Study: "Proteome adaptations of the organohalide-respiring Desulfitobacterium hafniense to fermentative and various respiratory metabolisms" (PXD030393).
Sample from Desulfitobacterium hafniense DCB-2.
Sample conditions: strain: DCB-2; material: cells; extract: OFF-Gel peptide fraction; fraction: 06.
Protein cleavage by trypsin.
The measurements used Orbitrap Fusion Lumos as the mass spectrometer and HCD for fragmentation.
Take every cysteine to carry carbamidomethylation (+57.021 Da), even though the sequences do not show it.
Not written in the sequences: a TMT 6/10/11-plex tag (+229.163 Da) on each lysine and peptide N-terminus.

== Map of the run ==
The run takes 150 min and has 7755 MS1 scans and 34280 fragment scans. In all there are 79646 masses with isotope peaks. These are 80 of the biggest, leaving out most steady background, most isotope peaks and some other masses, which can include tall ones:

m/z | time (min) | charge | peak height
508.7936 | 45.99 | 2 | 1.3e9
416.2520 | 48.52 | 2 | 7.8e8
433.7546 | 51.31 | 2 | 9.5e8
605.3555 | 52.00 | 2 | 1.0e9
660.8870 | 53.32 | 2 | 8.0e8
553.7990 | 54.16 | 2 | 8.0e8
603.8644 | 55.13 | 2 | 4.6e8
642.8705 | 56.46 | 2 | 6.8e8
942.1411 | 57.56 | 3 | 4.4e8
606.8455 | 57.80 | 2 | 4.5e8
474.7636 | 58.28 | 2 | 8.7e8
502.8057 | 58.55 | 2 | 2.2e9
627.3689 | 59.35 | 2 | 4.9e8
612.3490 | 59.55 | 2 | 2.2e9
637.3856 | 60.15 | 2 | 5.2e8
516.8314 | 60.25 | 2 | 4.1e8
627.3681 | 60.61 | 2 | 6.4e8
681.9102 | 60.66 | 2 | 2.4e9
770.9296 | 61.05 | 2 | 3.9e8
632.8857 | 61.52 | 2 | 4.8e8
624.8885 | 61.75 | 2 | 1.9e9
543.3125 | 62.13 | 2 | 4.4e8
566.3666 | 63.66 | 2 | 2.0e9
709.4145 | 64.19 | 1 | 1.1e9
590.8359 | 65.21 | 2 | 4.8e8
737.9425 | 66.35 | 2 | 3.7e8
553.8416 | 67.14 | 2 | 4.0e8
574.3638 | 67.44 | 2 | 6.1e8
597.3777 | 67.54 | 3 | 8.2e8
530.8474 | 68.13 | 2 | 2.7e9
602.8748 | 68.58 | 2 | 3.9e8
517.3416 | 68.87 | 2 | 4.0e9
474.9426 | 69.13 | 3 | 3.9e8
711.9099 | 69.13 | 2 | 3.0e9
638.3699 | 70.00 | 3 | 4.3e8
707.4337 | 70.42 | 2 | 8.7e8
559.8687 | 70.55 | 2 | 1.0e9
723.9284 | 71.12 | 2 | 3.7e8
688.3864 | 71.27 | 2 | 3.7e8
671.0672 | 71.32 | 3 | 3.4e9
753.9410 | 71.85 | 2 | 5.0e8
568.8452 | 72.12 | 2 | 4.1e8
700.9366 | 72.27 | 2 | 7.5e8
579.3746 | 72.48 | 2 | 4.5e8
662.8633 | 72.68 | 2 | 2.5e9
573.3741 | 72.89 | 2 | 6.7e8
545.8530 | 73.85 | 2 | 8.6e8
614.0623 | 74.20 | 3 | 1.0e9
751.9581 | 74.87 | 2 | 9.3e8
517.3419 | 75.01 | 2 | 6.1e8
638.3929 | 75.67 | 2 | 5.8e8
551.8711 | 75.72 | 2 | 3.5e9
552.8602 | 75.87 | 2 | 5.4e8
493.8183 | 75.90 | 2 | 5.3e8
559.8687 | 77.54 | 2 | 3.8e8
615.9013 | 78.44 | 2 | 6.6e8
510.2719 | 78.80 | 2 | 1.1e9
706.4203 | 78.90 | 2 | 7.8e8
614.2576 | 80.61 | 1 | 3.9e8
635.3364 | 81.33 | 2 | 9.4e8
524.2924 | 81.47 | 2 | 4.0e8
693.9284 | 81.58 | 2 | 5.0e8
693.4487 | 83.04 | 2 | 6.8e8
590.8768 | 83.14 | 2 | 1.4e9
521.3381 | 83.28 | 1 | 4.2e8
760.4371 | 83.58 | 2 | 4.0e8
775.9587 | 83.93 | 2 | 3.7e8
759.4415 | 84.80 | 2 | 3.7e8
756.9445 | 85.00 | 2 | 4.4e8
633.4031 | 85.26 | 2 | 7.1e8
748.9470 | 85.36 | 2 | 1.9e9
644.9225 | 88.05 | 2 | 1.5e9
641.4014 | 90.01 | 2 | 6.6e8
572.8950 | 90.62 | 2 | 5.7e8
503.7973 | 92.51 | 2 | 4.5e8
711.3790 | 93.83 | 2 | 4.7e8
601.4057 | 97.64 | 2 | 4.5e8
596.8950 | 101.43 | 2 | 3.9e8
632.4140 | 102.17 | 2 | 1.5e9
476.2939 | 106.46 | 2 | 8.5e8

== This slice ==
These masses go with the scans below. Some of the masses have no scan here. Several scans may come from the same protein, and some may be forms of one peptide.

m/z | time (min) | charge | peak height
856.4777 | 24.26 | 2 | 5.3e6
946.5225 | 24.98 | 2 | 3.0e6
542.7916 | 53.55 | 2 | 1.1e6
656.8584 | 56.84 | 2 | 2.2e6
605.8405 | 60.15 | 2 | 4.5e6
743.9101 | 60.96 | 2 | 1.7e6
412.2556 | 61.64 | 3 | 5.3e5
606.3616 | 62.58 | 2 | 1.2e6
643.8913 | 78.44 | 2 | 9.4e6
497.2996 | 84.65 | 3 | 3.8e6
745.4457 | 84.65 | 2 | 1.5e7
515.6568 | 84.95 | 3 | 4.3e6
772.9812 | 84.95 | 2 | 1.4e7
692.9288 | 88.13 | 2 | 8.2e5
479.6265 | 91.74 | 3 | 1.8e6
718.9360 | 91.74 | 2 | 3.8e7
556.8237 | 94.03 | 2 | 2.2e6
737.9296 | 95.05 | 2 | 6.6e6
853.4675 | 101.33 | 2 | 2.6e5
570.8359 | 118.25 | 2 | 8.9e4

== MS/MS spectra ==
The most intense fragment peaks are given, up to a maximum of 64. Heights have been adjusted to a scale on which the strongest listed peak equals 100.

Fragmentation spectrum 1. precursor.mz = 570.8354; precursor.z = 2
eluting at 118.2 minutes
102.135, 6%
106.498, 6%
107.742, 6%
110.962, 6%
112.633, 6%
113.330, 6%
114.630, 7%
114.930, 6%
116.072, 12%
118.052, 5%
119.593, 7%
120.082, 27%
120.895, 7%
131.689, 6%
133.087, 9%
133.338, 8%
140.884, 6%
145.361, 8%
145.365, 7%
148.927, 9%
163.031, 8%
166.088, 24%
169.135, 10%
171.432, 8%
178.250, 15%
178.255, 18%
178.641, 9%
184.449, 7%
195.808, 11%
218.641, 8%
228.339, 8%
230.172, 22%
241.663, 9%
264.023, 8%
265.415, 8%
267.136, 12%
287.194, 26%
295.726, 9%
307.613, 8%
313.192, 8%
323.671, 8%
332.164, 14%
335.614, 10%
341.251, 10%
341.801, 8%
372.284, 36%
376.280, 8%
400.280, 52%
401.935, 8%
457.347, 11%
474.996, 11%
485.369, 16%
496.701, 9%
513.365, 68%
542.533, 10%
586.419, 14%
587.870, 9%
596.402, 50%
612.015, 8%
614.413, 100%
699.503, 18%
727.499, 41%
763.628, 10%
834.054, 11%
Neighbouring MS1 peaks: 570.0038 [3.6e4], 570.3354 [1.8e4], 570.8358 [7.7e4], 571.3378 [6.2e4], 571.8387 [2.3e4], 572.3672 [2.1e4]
Matches:
1. GILTLM(+15.99)TF 99%
Protein: CRISPR-associated helicase Cas3 (Dhaf_3933, B8FSG0)
Interpreted peaks: imm F at 120.08, y1 at 166.09, cleaved tag at 230.17, y2 at 267.14, b1 at 287.19, a2 at 372.28, b2 at 400.28, a3 at 485.37, b3 at 513.37, a4 at 586.42, b4-H2O at 596.40, b4 at 614.41, a5 at 699.50, b5 at 727.50

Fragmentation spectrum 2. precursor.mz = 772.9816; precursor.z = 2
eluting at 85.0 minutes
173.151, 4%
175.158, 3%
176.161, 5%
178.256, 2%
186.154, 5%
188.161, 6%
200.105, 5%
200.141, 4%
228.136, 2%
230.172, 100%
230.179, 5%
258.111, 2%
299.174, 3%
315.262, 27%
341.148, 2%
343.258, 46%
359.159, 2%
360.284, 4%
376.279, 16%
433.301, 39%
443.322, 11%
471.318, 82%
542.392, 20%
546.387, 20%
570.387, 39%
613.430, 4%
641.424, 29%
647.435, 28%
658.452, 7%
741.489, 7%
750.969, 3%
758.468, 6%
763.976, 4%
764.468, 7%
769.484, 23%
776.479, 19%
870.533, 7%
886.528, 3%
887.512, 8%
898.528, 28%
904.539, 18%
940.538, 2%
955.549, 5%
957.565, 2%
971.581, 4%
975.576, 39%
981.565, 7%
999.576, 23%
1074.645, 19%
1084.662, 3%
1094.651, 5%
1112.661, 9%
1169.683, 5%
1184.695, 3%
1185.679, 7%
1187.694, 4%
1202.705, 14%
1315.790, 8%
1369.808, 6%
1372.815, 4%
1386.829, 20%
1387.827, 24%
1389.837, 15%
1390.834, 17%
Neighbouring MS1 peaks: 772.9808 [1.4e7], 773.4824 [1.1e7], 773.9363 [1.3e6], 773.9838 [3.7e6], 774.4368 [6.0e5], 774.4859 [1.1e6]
Matches:
1. LQVAQETLGK 99%
Protein: Dak phosphatase (Dhaf_3837, B8FS65)
Interpreted peaks: int. AQ at 200.11, int. QV-CO at 200.14, int. QV at 228.14, cleaved tag at 230.17, int. QE at 258.11, int. QVA at 299.17, a1 at 315.26, int. QET-H2O at 341.15, b1 at 343.26, int. QET at 359.16, y1 at 376.28, y2 at 433.30, a2 at 443.32, b2 at 471.32, a3 at 542.39, y3 at 546.39, b3 at 570.39, a4 at 613.43, b4 at 641.42, y4 at 647.44, a5 at 741.49, y5-H2O at 758.47, prec-H2O++ at 763.98, prec-NH3++ at 764.47, b5 at 769.48, y5 at 776.48, a6 at 870.53, y6-H2O at 886.53, y6-NH3 at 887.51, b6 at 898.53, y6 at 904.54, y7-H2O at 957.57, a7 at 971.58, y7 at 975.58, b7-H2O at 981.57, b7 at 999.58, y8 at 1074.65, a8 at 1084.66, b8-H2O at 1094.65, b8 at 1112.66, b9 at 1169.68, y9-H2O at 1184.70, y9-NH3 at 1185.68, y9 at 1202.71

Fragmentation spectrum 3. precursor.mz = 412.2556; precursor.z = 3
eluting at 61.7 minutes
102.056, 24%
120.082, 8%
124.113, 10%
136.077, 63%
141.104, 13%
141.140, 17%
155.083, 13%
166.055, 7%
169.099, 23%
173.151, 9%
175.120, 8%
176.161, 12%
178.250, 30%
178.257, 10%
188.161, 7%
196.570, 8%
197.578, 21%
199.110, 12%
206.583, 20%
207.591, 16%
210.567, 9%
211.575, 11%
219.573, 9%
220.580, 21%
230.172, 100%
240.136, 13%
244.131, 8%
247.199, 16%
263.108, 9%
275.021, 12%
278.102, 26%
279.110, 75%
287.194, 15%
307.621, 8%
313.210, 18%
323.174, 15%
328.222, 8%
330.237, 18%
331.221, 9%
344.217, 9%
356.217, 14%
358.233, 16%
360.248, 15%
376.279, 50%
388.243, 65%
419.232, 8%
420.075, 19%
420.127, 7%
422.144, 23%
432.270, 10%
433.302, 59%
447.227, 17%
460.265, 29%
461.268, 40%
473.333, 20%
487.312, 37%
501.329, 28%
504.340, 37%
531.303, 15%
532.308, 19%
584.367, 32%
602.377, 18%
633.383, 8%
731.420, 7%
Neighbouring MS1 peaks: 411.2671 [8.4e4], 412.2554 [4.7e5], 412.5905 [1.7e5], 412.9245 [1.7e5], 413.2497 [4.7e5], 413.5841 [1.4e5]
Matches:
1. GTLTEAGK 99%
Protein: Glutamine--tRNA ligase (glnS, B8G0E0)
Interpreted peaks: imm E at 102.06, cleaved tag at 230.17, b1 at 287.19, a2 at 360.25, y1 at 376.28, b2 at 388.24, y2 at 433.30, a3 at 473.33, y3-NH3 at 487.31, b3 at 501.33, y3 at 504.34, b4-H2O at 584.37, b4 at 602.38, y4 at 633.38, b5 at 731.42

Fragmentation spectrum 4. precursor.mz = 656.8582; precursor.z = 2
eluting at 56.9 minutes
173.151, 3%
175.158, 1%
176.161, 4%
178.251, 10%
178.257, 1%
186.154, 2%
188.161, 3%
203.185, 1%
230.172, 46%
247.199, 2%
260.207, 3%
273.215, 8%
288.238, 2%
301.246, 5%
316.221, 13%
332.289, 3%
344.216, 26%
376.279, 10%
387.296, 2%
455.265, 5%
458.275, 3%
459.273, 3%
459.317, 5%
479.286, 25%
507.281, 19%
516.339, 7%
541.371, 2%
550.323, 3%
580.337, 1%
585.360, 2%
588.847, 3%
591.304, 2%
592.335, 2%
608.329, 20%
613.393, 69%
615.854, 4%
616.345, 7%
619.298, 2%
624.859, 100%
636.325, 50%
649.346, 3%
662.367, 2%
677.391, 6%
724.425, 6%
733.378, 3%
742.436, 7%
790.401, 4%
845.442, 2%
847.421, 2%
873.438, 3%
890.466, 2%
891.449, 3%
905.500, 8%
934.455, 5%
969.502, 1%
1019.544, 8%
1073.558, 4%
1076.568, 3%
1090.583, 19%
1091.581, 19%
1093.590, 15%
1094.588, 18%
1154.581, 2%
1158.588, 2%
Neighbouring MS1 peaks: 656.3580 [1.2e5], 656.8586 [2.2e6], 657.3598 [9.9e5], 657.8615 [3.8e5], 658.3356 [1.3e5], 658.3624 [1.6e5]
Matches:
1. NYEPGM(+15.99)K 99%
Protein: Fumarylacetoacetate (FAA) hydrolase (Dhaf_1979, B8FRA4)
Interpreted peaks: cleaved tag at 230.17, a1 at 316.22, b1 at 344.22, y1 at 376.28, y2-CH4SO at 459.32, a2 at 479.29, b2 at 507.28, y3-CH4SO at 516.34, y3 at 580.34, a3 at 608.33, y4-CH4SO at 613.39, b3-NH3 at 619.30, prec-CH4SO++ at 624.86, b3 at 636.33, y4 at 677.39, b4 at 733.38, y5-CH4SO at 742.44, b5 at 790.40, b6-CH4SO at 873.44, y6-CH4SO at 905.50, y6 at 969.50

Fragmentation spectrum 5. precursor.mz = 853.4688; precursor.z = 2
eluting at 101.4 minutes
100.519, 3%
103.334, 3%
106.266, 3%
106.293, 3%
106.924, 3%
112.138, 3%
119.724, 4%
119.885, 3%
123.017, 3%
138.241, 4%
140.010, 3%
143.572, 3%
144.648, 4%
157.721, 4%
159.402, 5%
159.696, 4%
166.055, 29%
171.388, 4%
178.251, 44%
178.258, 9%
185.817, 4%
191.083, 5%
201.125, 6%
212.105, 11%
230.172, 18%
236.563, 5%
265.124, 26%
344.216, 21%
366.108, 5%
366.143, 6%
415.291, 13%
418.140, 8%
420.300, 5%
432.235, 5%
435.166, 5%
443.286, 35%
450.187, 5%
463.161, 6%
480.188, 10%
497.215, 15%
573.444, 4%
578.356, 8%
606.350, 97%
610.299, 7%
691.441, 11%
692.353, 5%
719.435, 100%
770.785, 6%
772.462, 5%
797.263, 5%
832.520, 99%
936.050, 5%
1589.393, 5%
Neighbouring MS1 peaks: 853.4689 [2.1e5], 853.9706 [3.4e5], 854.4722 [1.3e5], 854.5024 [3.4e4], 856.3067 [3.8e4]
Matches:
1. NVYILPNNGNIVM(+15.99) 99%
Protein: Dak phosphatase (Dhaf_3837, B8FS65)
Interpreted peaks: y1 at 166.06, y2-CH4SO at 201.13, int. PN at 212.11, cleaved tag at 230.17, y2 at 265.12, b1 at 344.22, a2 at 415.29, b2 at 443.29, int. PNNGN at 497.22, a3 at 578.36, b3 at 606.35, int. PNNGNI at 610.30, a4 at 691.44, b4 at 719.44, b5 at 832.52

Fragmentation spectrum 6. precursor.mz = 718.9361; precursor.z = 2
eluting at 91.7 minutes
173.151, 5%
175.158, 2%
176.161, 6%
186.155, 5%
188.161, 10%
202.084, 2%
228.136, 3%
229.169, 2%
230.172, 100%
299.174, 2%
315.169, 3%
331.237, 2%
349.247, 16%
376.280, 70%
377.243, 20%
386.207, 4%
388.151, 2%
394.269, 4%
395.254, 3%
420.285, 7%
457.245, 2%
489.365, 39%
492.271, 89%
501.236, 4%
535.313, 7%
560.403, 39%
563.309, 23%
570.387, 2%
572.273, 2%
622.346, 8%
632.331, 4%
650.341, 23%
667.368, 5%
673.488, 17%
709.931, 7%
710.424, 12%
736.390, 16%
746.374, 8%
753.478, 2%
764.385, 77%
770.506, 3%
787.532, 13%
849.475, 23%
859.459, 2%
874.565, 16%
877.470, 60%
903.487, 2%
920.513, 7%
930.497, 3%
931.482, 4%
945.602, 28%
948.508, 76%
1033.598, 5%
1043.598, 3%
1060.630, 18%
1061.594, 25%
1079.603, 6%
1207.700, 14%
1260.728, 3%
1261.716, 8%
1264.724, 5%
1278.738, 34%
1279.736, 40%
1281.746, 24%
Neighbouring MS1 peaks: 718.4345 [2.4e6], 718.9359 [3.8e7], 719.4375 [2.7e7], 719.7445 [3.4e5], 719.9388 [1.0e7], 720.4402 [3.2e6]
Matches:
1. FDASNLAIK 99%
Protein: Uncharacterized protein (Dhaf_0997, B8FYH0)
Interpreted peaks: int. SN at 202.08, int. NL at 228.14, cleaved tag at 230.17, int. NLA at 299.17, int. SNL at 315.17, a1 at 349.25, y1 at 376.28, b1 at 377.24, int. ASNL at 386.21, int. DASN at 388.15, y5++ at 394.27, y2 at 489.37, b2 at 492.27, a3 at 535.31, y3 at 560.40, b3 at 563.31, a4 at 622.35, b4-H2O at 632.33, b4 at 650.34, y4 at 673.49, prec-H2O++ at 709.93, prec-NH3++ at 710.42, a5 at 736.39, b5-H2O at 746.37, b5 at 764.39, y5-NH3 at 770.51, y5 at 787.53, a6 at 849.48, b6-H2O at 859.46, y6 at 874.57, b6 at 877.47, a7 at 920.51, b7-H2O at 930.50, b7-NH3 at 931.48, y7 at 945.60, b7 at 948.51, a8 at 1033.60, y8-NH3 at 1043.60, y8 at 1060.63, b8 at 1061.59

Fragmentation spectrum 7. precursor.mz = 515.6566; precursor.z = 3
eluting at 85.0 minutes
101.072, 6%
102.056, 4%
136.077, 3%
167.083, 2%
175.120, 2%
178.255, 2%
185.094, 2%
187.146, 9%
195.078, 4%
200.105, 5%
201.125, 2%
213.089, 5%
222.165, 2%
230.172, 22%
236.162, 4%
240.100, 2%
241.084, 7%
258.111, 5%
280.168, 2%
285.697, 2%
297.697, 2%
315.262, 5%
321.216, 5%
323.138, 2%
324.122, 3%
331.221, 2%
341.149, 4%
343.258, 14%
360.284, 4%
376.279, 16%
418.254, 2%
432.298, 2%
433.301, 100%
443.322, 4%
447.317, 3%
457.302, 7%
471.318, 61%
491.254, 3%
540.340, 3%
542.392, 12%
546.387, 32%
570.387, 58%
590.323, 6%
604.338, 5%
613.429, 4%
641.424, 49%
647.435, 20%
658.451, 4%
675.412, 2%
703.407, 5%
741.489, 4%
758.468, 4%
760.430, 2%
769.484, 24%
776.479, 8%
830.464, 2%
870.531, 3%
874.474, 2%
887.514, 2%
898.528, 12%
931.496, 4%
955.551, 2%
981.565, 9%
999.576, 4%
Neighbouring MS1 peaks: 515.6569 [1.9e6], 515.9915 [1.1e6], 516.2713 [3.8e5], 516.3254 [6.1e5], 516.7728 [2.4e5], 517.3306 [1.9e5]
The same neutral mass as scan 2, in a different charge state and at about the same time. The peaks in common include that scan's b5, b6, b7, y1, y2, y3, y4 and y5.
Matches:
1. LQVAQETLGK 99%
Protein: Dak phosphatase (Dhaf_3837, B8FS65)
Interpreted peaks: imm Q at 101.07, imm E at 102.06, int. AQ at 200.11, cleaved tag at 230.17, int. QE-H2O at 240.10, int. QE at 258.11, a1 at 315.26, b1 at 343.26, y1 at 376.28, y2 at 433.30, a2 at 443.32, b2 at 471.32, a3 at 542.39, y3 at 546.39, b3 at 570.39, a4 at 613.43, b4 at 641.42, y4 at 647.44, a5 at 741.49, y5-H2O at 758.47, b5 at 769.48, y5 at 776.48, a6 at 870.53, y6-NH3 at 887.51, b6 at 898.53, b7-H2O at 981.57, b7 at 999.58

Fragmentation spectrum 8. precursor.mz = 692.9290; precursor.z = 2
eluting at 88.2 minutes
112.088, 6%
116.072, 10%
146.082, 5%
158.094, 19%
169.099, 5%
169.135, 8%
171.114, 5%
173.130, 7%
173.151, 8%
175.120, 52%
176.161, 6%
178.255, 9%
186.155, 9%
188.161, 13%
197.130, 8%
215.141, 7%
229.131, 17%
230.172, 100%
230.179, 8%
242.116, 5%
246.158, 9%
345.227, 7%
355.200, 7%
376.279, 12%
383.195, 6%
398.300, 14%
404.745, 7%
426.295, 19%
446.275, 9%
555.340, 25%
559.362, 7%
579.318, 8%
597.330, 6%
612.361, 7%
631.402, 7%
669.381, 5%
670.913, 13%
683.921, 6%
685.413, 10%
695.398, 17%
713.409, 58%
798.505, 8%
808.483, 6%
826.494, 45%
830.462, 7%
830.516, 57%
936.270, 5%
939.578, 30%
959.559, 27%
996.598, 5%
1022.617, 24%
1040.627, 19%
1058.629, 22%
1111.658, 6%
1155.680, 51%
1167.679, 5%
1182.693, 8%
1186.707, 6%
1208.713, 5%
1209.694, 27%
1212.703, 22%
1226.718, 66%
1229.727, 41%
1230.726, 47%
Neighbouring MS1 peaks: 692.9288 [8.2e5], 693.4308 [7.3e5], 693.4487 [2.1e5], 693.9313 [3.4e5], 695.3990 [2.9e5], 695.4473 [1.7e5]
Matches:
1. PVEGTILTVAR 99%
Protein: Dak phosphatase (Dhaf_3837, B8FS65)
Interpreted peaks: imm R-NH3 at 112.09, y1-NH3 at 158.09, int. VA at 171.11, y1 at 175.12, int. TI-H2O at 197.13, int. TI at 215.14, y2-NH3 at 229.13, cleaved tag at 230.17, y2 at 246.16, y3 at 345.23, a2 at 398.30, b2 at 426.30, y4 at 446.28, b3 at 555.34, y5 at 559.36, b4 at 612.36, prec-H2O++ at 683.92, a5 at 685.41, b5-H2O at 695.40, b5 at 713.41, b6-H2O at 808.48, b6 at 826.49, y8 at 830.52, b7 at 939.58, y9 at 959.56, b8-H2O at 1022.62, b8 at 1040.63, y10 at 1058.63

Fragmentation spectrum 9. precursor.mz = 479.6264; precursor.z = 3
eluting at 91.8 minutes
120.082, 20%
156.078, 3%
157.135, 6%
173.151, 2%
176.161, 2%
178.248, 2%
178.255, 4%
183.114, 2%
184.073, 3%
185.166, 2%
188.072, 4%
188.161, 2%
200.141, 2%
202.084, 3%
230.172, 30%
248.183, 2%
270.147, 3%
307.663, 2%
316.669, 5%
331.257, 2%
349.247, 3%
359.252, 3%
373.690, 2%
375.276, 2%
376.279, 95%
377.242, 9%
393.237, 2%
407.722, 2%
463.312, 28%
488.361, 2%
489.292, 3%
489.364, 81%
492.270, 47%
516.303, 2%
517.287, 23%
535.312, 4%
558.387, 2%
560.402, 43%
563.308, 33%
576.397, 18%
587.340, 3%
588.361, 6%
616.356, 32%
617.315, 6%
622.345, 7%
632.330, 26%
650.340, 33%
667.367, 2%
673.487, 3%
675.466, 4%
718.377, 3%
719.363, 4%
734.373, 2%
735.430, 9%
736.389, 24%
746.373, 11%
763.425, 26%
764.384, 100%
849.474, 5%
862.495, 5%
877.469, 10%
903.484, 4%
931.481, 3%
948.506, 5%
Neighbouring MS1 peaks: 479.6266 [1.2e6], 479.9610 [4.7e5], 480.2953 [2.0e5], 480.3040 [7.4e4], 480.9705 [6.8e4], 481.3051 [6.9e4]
The same neutral mass as scan 6, at another charge and at about the same time. Shared peaks include that scan's b4, b5, b6, b7, y1, y2, y3 and y4.
Matches:
1. FDASNLAIK 99%
Protein: Uncharacterized protein (Dhaf_0997, B8FYH0)
Interpreted peaks: imm F at 120.08, int. SN-H2O at 184.07, int. SN at 202.08, cleaved tag at 230.17, a1 at 349.25, y1-NH3 at 359.25, y1 at 376.28, b1 at 377.24, y2 at 489.36, b2 at 492.27, a3 at 535.31, y3 at 560.40, b3 at 563.31, a4 at 622.35, b4-H2O at 632.33, b4 at 650.34, y4 at 673.49, a5 at 736.39, b5-H2O at 746.37, b5 at 764.38, a6 at 849.47, b6 at 877.47, b7-NH3 at 931.48, b7 at 948.51

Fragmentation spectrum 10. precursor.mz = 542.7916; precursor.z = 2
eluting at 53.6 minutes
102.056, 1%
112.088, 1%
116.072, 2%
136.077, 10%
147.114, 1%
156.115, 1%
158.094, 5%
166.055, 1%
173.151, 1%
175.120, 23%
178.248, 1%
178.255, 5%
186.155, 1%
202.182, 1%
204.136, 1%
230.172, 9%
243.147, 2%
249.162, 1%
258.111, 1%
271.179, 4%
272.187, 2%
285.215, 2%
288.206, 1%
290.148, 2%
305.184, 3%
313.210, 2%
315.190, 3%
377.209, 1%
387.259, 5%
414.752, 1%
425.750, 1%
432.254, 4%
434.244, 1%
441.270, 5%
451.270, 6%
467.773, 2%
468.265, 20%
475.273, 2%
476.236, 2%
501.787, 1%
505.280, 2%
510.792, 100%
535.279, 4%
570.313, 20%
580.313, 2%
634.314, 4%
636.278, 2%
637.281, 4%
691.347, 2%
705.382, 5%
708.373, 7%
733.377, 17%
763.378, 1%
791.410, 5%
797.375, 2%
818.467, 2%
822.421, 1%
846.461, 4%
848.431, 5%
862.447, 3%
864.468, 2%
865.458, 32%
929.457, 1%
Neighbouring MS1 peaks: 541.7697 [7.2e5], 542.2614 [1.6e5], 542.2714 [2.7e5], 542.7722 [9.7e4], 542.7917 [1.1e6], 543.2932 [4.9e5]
Matches:
1. M(+15.99)TGDFIR 45%
Protein: DUF2935 domain-containing protein (Dhaf_1317, B8G255), if the peptide is right
Interpreted peaks: imm R-NH3 at 112.09, y1-NH3 at 158.09, y1 at 175.12, cleaved tag at 230.17, y2-NH3 at 271.18, y2 at 288.21, b1 at 377.21, prec-CH4SO++ at 510.79, b3 at 535.28, y6-NH3 at 691.35, y6 at 708.37, b5-CH4SO at 733.38, b5 at 797.38, b6-CH4SO at 846.46

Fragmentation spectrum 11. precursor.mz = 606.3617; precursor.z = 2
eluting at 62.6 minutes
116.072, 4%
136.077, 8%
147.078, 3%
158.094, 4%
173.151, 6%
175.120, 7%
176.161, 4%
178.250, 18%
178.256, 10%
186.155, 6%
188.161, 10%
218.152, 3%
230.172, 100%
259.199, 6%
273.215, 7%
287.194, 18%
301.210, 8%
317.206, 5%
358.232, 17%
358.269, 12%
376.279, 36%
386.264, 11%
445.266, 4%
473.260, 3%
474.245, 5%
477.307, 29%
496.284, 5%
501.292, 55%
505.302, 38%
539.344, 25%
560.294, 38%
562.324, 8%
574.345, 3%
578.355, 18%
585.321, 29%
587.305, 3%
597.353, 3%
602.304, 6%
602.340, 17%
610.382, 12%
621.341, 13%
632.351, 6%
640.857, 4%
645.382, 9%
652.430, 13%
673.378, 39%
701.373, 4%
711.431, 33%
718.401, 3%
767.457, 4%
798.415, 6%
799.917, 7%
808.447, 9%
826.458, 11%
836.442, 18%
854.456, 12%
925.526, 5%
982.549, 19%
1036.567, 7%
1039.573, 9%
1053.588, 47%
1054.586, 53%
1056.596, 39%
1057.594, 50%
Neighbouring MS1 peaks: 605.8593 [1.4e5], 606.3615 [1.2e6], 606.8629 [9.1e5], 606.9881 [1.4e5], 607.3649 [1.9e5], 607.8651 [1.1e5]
Matches:
1. GVDTAYK 99%
Protein: Dak phosphatase (Dhaf_3837, B8FS65)
Interpreted peaks: imm Y at 136.08, cleaved tag at 230.17, a1 at 259.20, b1 at 287.19, a2 at 358.27, y1 at 376.28, b2 at 386.26, b3 at 501.29, y2 at 539.34, a4 at 574.35, prec-H2O++ at 597.35, b4 at 602.34, y3 at 610.38, a5 at 645.38, b5 at 673.38, y4 at 711.43, y5-H2O at 808.45, y5 at 826.46, b6 at 836.44, y6 at 925.53

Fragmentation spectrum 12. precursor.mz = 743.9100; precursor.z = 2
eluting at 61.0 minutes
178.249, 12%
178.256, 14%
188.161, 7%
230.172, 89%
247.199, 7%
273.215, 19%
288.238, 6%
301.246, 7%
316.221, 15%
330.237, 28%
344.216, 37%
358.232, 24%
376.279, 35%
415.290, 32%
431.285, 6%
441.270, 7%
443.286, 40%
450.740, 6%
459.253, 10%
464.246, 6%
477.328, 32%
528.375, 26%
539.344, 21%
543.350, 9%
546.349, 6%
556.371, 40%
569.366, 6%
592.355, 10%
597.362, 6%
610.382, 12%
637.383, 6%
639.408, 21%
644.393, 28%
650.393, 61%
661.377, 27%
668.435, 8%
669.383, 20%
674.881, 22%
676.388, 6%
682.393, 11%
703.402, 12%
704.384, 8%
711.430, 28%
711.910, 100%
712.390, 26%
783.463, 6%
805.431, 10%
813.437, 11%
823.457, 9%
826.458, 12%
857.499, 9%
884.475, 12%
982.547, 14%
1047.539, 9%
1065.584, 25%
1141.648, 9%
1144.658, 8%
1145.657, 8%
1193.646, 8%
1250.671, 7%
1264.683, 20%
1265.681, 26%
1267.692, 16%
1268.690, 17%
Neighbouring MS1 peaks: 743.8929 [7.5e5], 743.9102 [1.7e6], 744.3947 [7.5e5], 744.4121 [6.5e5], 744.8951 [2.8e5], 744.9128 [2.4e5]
Compared with scan 11, this peptide measures about 275.10 Da heavier. Shared peaks include scan 11's y1, y2, y3, y4 and y5.
Matches:
1. QM(+15.99)GVDTAYK 90%
Protein: Dak phosphatase (Dhaf_3837, B8FS65)
Interpreted peaks: cleaved tag at 230.17, a1 at 330.24, b1 at 358.23, y1 at 376.28, b2-CH4SO at 441.27, y2 at 539.34, b4-CH4SO at 597.36, y3 at 610.38, y4 at 711.43, prec-CH4SO++ at 711.91, b5-CH4SO at 712.39, b6-CH4SO at 813.44, y5 at 826.46, b7-CH4SO at 884.48, y7 at 982.55, b8-CH4SO at 1047.54, y8-CH4SO at 1065.58

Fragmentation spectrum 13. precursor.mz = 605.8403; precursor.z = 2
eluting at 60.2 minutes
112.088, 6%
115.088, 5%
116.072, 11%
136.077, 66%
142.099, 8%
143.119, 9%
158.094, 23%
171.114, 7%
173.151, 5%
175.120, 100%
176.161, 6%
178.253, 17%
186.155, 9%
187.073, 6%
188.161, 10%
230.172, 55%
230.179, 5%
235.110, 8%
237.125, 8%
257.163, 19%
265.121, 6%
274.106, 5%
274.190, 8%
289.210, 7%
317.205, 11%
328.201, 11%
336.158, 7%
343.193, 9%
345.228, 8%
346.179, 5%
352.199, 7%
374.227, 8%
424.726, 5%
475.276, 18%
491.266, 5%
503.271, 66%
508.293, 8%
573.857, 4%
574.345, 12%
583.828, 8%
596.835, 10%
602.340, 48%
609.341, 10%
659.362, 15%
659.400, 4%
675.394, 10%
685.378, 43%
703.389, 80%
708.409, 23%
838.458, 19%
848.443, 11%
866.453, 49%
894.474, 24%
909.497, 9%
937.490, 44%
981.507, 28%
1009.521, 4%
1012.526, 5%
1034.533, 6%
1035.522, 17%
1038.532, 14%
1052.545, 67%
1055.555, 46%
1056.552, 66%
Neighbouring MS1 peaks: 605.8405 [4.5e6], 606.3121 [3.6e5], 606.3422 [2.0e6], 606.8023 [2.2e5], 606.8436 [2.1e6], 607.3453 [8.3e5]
Matches:
1. SGEVTYAVR 99%
Protein: Dak phosphatase (Dhaf_3837, B8FS65)
Interpreted peaks: imm R-NH3 at 112.09, imm Y at 136.08, int. AV-CO at 143.12, y1-NH3 at 158.09, int. AV at 171.11, y1 at 175.12, int. GE at 187.07, cleaved tag at 230.17, int. YA at 235.11, int. TY-CO at 237.13, y2-NH3 at 257.16, int. TY at 265.12, y2 at 274.19, a1 at 289.21, b1 at 317.21, y3-NH3 at 328.20, int. TYA at 336.16, y3 at 345.23, b2 at 374.23, a3 at 475.28, y4-NH3 at 491.27, b3 at 503.27, y4 at 508.29, a4 at 574.35, prec-H2O++ at 596.84, b4 at 602.34, y5 at 609.34, a5 at 675.39, b5-H2O at 685.38, b5 at 703.39, y6 at 708.41, a6 at 838.46, b6-H2O at 848.44, b6 at 866.45, y8 at 894.47, a7 at 909.50, b7 at 937.49

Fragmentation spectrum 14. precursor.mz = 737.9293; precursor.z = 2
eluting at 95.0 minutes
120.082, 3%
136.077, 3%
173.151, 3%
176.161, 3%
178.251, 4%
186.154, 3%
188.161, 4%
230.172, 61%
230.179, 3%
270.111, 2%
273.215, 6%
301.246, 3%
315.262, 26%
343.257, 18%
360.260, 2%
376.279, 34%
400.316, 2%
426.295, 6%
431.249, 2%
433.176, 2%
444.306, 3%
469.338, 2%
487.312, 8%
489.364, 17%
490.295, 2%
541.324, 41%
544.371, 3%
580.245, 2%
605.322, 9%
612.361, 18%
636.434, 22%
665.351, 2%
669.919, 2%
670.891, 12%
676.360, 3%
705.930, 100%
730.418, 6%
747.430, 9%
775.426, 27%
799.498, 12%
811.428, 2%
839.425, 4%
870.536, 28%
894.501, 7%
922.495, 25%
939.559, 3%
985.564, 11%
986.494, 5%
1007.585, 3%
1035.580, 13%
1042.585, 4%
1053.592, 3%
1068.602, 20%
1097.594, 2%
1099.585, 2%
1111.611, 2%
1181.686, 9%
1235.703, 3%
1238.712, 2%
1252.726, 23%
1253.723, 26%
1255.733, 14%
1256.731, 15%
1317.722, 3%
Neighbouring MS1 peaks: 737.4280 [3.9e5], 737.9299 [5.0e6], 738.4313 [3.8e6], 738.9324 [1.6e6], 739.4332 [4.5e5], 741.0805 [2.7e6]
Matches:
1. LM(+15.99)DAYFIK 99%
Protein: Glutamine--tRNA ligase (glnS, B8G0E0)
Interpreted peaks: imm F at 120.08, imm Y at 136.08, cleaved tag at 230.17, a1 at 315.26, b1 at 343.26, y1 at 376.28, b2-CH4SO at 426.30, y2 at 489.36, b2 at 490.30, b3-CH4SO at 541.32, b3 at 605.32, b4-CH4SO at 612.36, y3 at 636.43, b4 at 676.36, prec-CH4SO++ at 705.93, b5-CH4SO at 775.43, y4 at 799.50, a5 at 811.43, b5 at 839.43, y5 at 870.54, b6-CH4SO at 922.50, y6 at 985.56, b6 at 986.49, b7-CH4SO at 1035.58, y7-CH4SO at 1068.60, b7 at 1099.59

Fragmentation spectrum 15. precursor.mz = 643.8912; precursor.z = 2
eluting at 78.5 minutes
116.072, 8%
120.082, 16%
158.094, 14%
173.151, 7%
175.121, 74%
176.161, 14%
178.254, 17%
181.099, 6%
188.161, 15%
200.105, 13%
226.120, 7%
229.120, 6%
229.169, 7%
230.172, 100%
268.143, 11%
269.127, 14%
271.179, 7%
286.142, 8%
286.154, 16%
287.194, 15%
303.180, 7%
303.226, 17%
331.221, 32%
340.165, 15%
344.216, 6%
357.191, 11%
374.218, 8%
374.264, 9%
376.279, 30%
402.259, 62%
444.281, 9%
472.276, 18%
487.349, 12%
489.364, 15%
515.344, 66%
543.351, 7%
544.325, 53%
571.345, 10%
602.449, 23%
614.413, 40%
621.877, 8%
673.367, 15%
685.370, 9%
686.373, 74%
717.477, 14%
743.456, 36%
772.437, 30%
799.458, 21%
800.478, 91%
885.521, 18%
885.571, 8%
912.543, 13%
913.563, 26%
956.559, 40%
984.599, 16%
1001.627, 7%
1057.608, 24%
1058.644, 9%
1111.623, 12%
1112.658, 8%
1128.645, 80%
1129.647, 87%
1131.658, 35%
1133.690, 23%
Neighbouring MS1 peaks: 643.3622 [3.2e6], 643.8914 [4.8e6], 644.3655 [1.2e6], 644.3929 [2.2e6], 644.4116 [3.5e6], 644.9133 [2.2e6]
Matches:
1. TAIVEGLAQR 99%
Protein: Chaperone protein ClpB (clpB, B8FXB9)
Interpreted peaks: y1-NH3 at 158.09, y1 at 175.12, int. AQ at 200.11, int. VE at 229.12, cleaved tag at 230.17, int. VEG at 286.14, y2-NH3 at 286.15, y2 at 303.18, a1 at 303.23, b1 at 331.22, y3-NH3 at 357.19, y3 at 374.22, a2 at 374.26, b2 at 402.26, a3 at 487.35, b3 at 515.34, y5 at 544.33, b4 at 614.41, y6 at 673.37, b5 at 743.46, y7 at 772.44, b6 at 800.48, y8 at 885.52, a7 at 885.57, b7 at 913.56, y9 at 956.56, b8 at 984.60, b9 at 1112.66
Apparently also in the isolation window: GGQVDILK [z=2] - b2 at 344.22, y1 at 376.28, b3 at 472.28, y2 at 489.36, b4 at 571.35, y3 at 602.45, b5 at 686.37, y4 at 717.48, b6 at 799.46, b7 at 912.54, y7 at 1001.63

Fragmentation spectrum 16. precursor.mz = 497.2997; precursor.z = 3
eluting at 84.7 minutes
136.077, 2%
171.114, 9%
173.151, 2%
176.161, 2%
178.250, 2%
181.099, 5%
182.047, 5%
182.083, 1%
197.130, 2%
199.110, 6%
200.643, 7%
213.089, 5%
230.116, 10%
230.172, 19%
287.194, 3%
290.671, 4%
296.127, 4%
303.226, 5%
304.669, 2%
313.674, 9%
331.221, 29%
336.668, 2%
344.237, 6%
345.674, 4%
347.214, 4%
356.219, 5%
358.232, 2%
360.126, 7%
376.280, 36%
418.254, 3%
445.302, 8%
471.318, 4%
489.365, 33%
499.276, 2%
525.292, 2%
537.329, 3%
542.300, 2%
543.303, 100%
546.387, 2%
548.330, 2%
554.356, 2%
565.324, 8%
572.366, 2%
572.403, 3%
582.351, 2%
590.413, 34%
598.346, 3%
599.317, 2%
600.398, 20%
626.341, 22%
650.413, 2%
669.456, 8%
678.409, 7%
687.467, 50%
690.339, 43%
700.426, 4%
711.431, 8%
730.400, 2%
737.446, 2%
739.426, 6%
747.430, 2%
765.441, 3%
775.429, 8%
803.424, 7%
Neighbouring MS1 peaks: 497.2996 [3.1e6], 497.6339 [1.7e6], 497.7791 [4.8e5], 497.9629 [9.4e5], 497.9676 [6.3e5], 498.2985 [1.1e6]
Matches:
1. TPDM(+15.99)LPTLK 99%
Protein: Dak phosphatase (Dhaf_3837, B8FS65)
Interpreted peaks: int. PT-CO at 171.11, int. PT-H2O at 181.10, int. PT at 199.11, int. PD at 213.09, cleaved tag at 230.17, y3-NH3++ at 287.19, a1 at 303.23, b1 at 331.22, y4++ at 344.24, int. PDM(+15.99) at 360.13, y1 at 376.28, y2 at 489.37, b3-H2O at 525.29, b3 at 543.30, y3-H2O at 572.40, y3 at 590.41, b4-CH4SO at 626.34, y4-H2O at 669.46, y4 at 687.47, b4 at 690.34, b5-CH4SO at 739.43, a5 at 775.43, b5 at 803.42

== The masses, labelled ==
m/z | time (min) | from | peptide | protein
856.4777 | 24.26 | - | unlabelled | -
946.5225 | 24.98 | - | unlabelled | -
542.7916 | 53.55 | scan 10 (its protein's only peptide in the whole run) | M(+15.99)TGDFIR (only a guess) | DUF2935 domain-containing protein (B8G255), if the peptide is right (rests on one peptide)
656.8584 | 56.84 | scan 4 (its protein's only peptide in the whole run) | NYEPGM(+15.99)K | Fumarylacetoacetate (FAA) hydrolase (B8FRA4) (rests on one peptide)
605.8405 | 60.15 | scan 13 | SGEVTYAVR | Dak phosphatase (B8FS65)
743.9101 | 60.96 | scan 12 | QM(+15.99)GVDTAYK | Dak phosphatase (B8FS65)
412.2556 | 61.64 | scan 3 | GTLTEAGK | glnS
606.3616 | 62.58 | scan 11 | GVDTAYK | Dak phosphatase (B8FS65)
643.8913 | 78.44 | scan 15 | TAIVEGLAQR | clpB
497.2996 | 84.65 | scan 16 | TPDM(+15.99)LPTLK | Dak phosphatase (B8FS65)
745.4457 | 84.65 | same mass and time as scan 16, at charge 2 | TPDM(+15.99)LPTLK | Dak phosphatase (B8FS65)
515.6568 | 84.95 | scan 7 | LQVAQETLGK | Dak phosphatase (B8FS65)
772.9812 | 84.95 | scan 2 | LQVAQETLGK | Dak phosphatase (B8FS65)
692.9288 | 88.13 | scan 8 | PVEGTILTVAR | Dak phosphatase (B8FS65)
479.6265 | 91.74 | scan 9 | FDASNLAIK | Uncharacterized protein (B8FYH0)
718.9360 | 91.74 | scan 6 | FDASNLAIK | Uncharacterized protein (B8FYH0)
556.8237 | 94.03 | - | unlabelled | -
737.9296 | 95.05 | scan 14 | LM(+15.99)DAYFIK | glnS
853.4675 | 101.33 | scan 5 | NVYILPNNGNIVM(+15.99) | Dak phosphatase (B8FS65)
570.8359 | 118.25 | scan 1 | GILTLM(+15.99)TF | CRISPR-associated helicase Cas3 (B8FSG0)

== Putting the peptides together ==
- Scans 2, 5, 7, 8, 11, 12, 13 and 16: 7 peptides of Dak phosphatase (Dhaf_3837, B8FS65). These scans cover residues 118-126, 131-141, 175-183, 392-404, 458-466 and 496-505 of its 560 residues.
- Scans 3 and 14: 2 peptides of Glutamine--tRNA ligase (glnS, B8G0E0). These scans cover residues 133-140 and 411-418 of its 540 residues.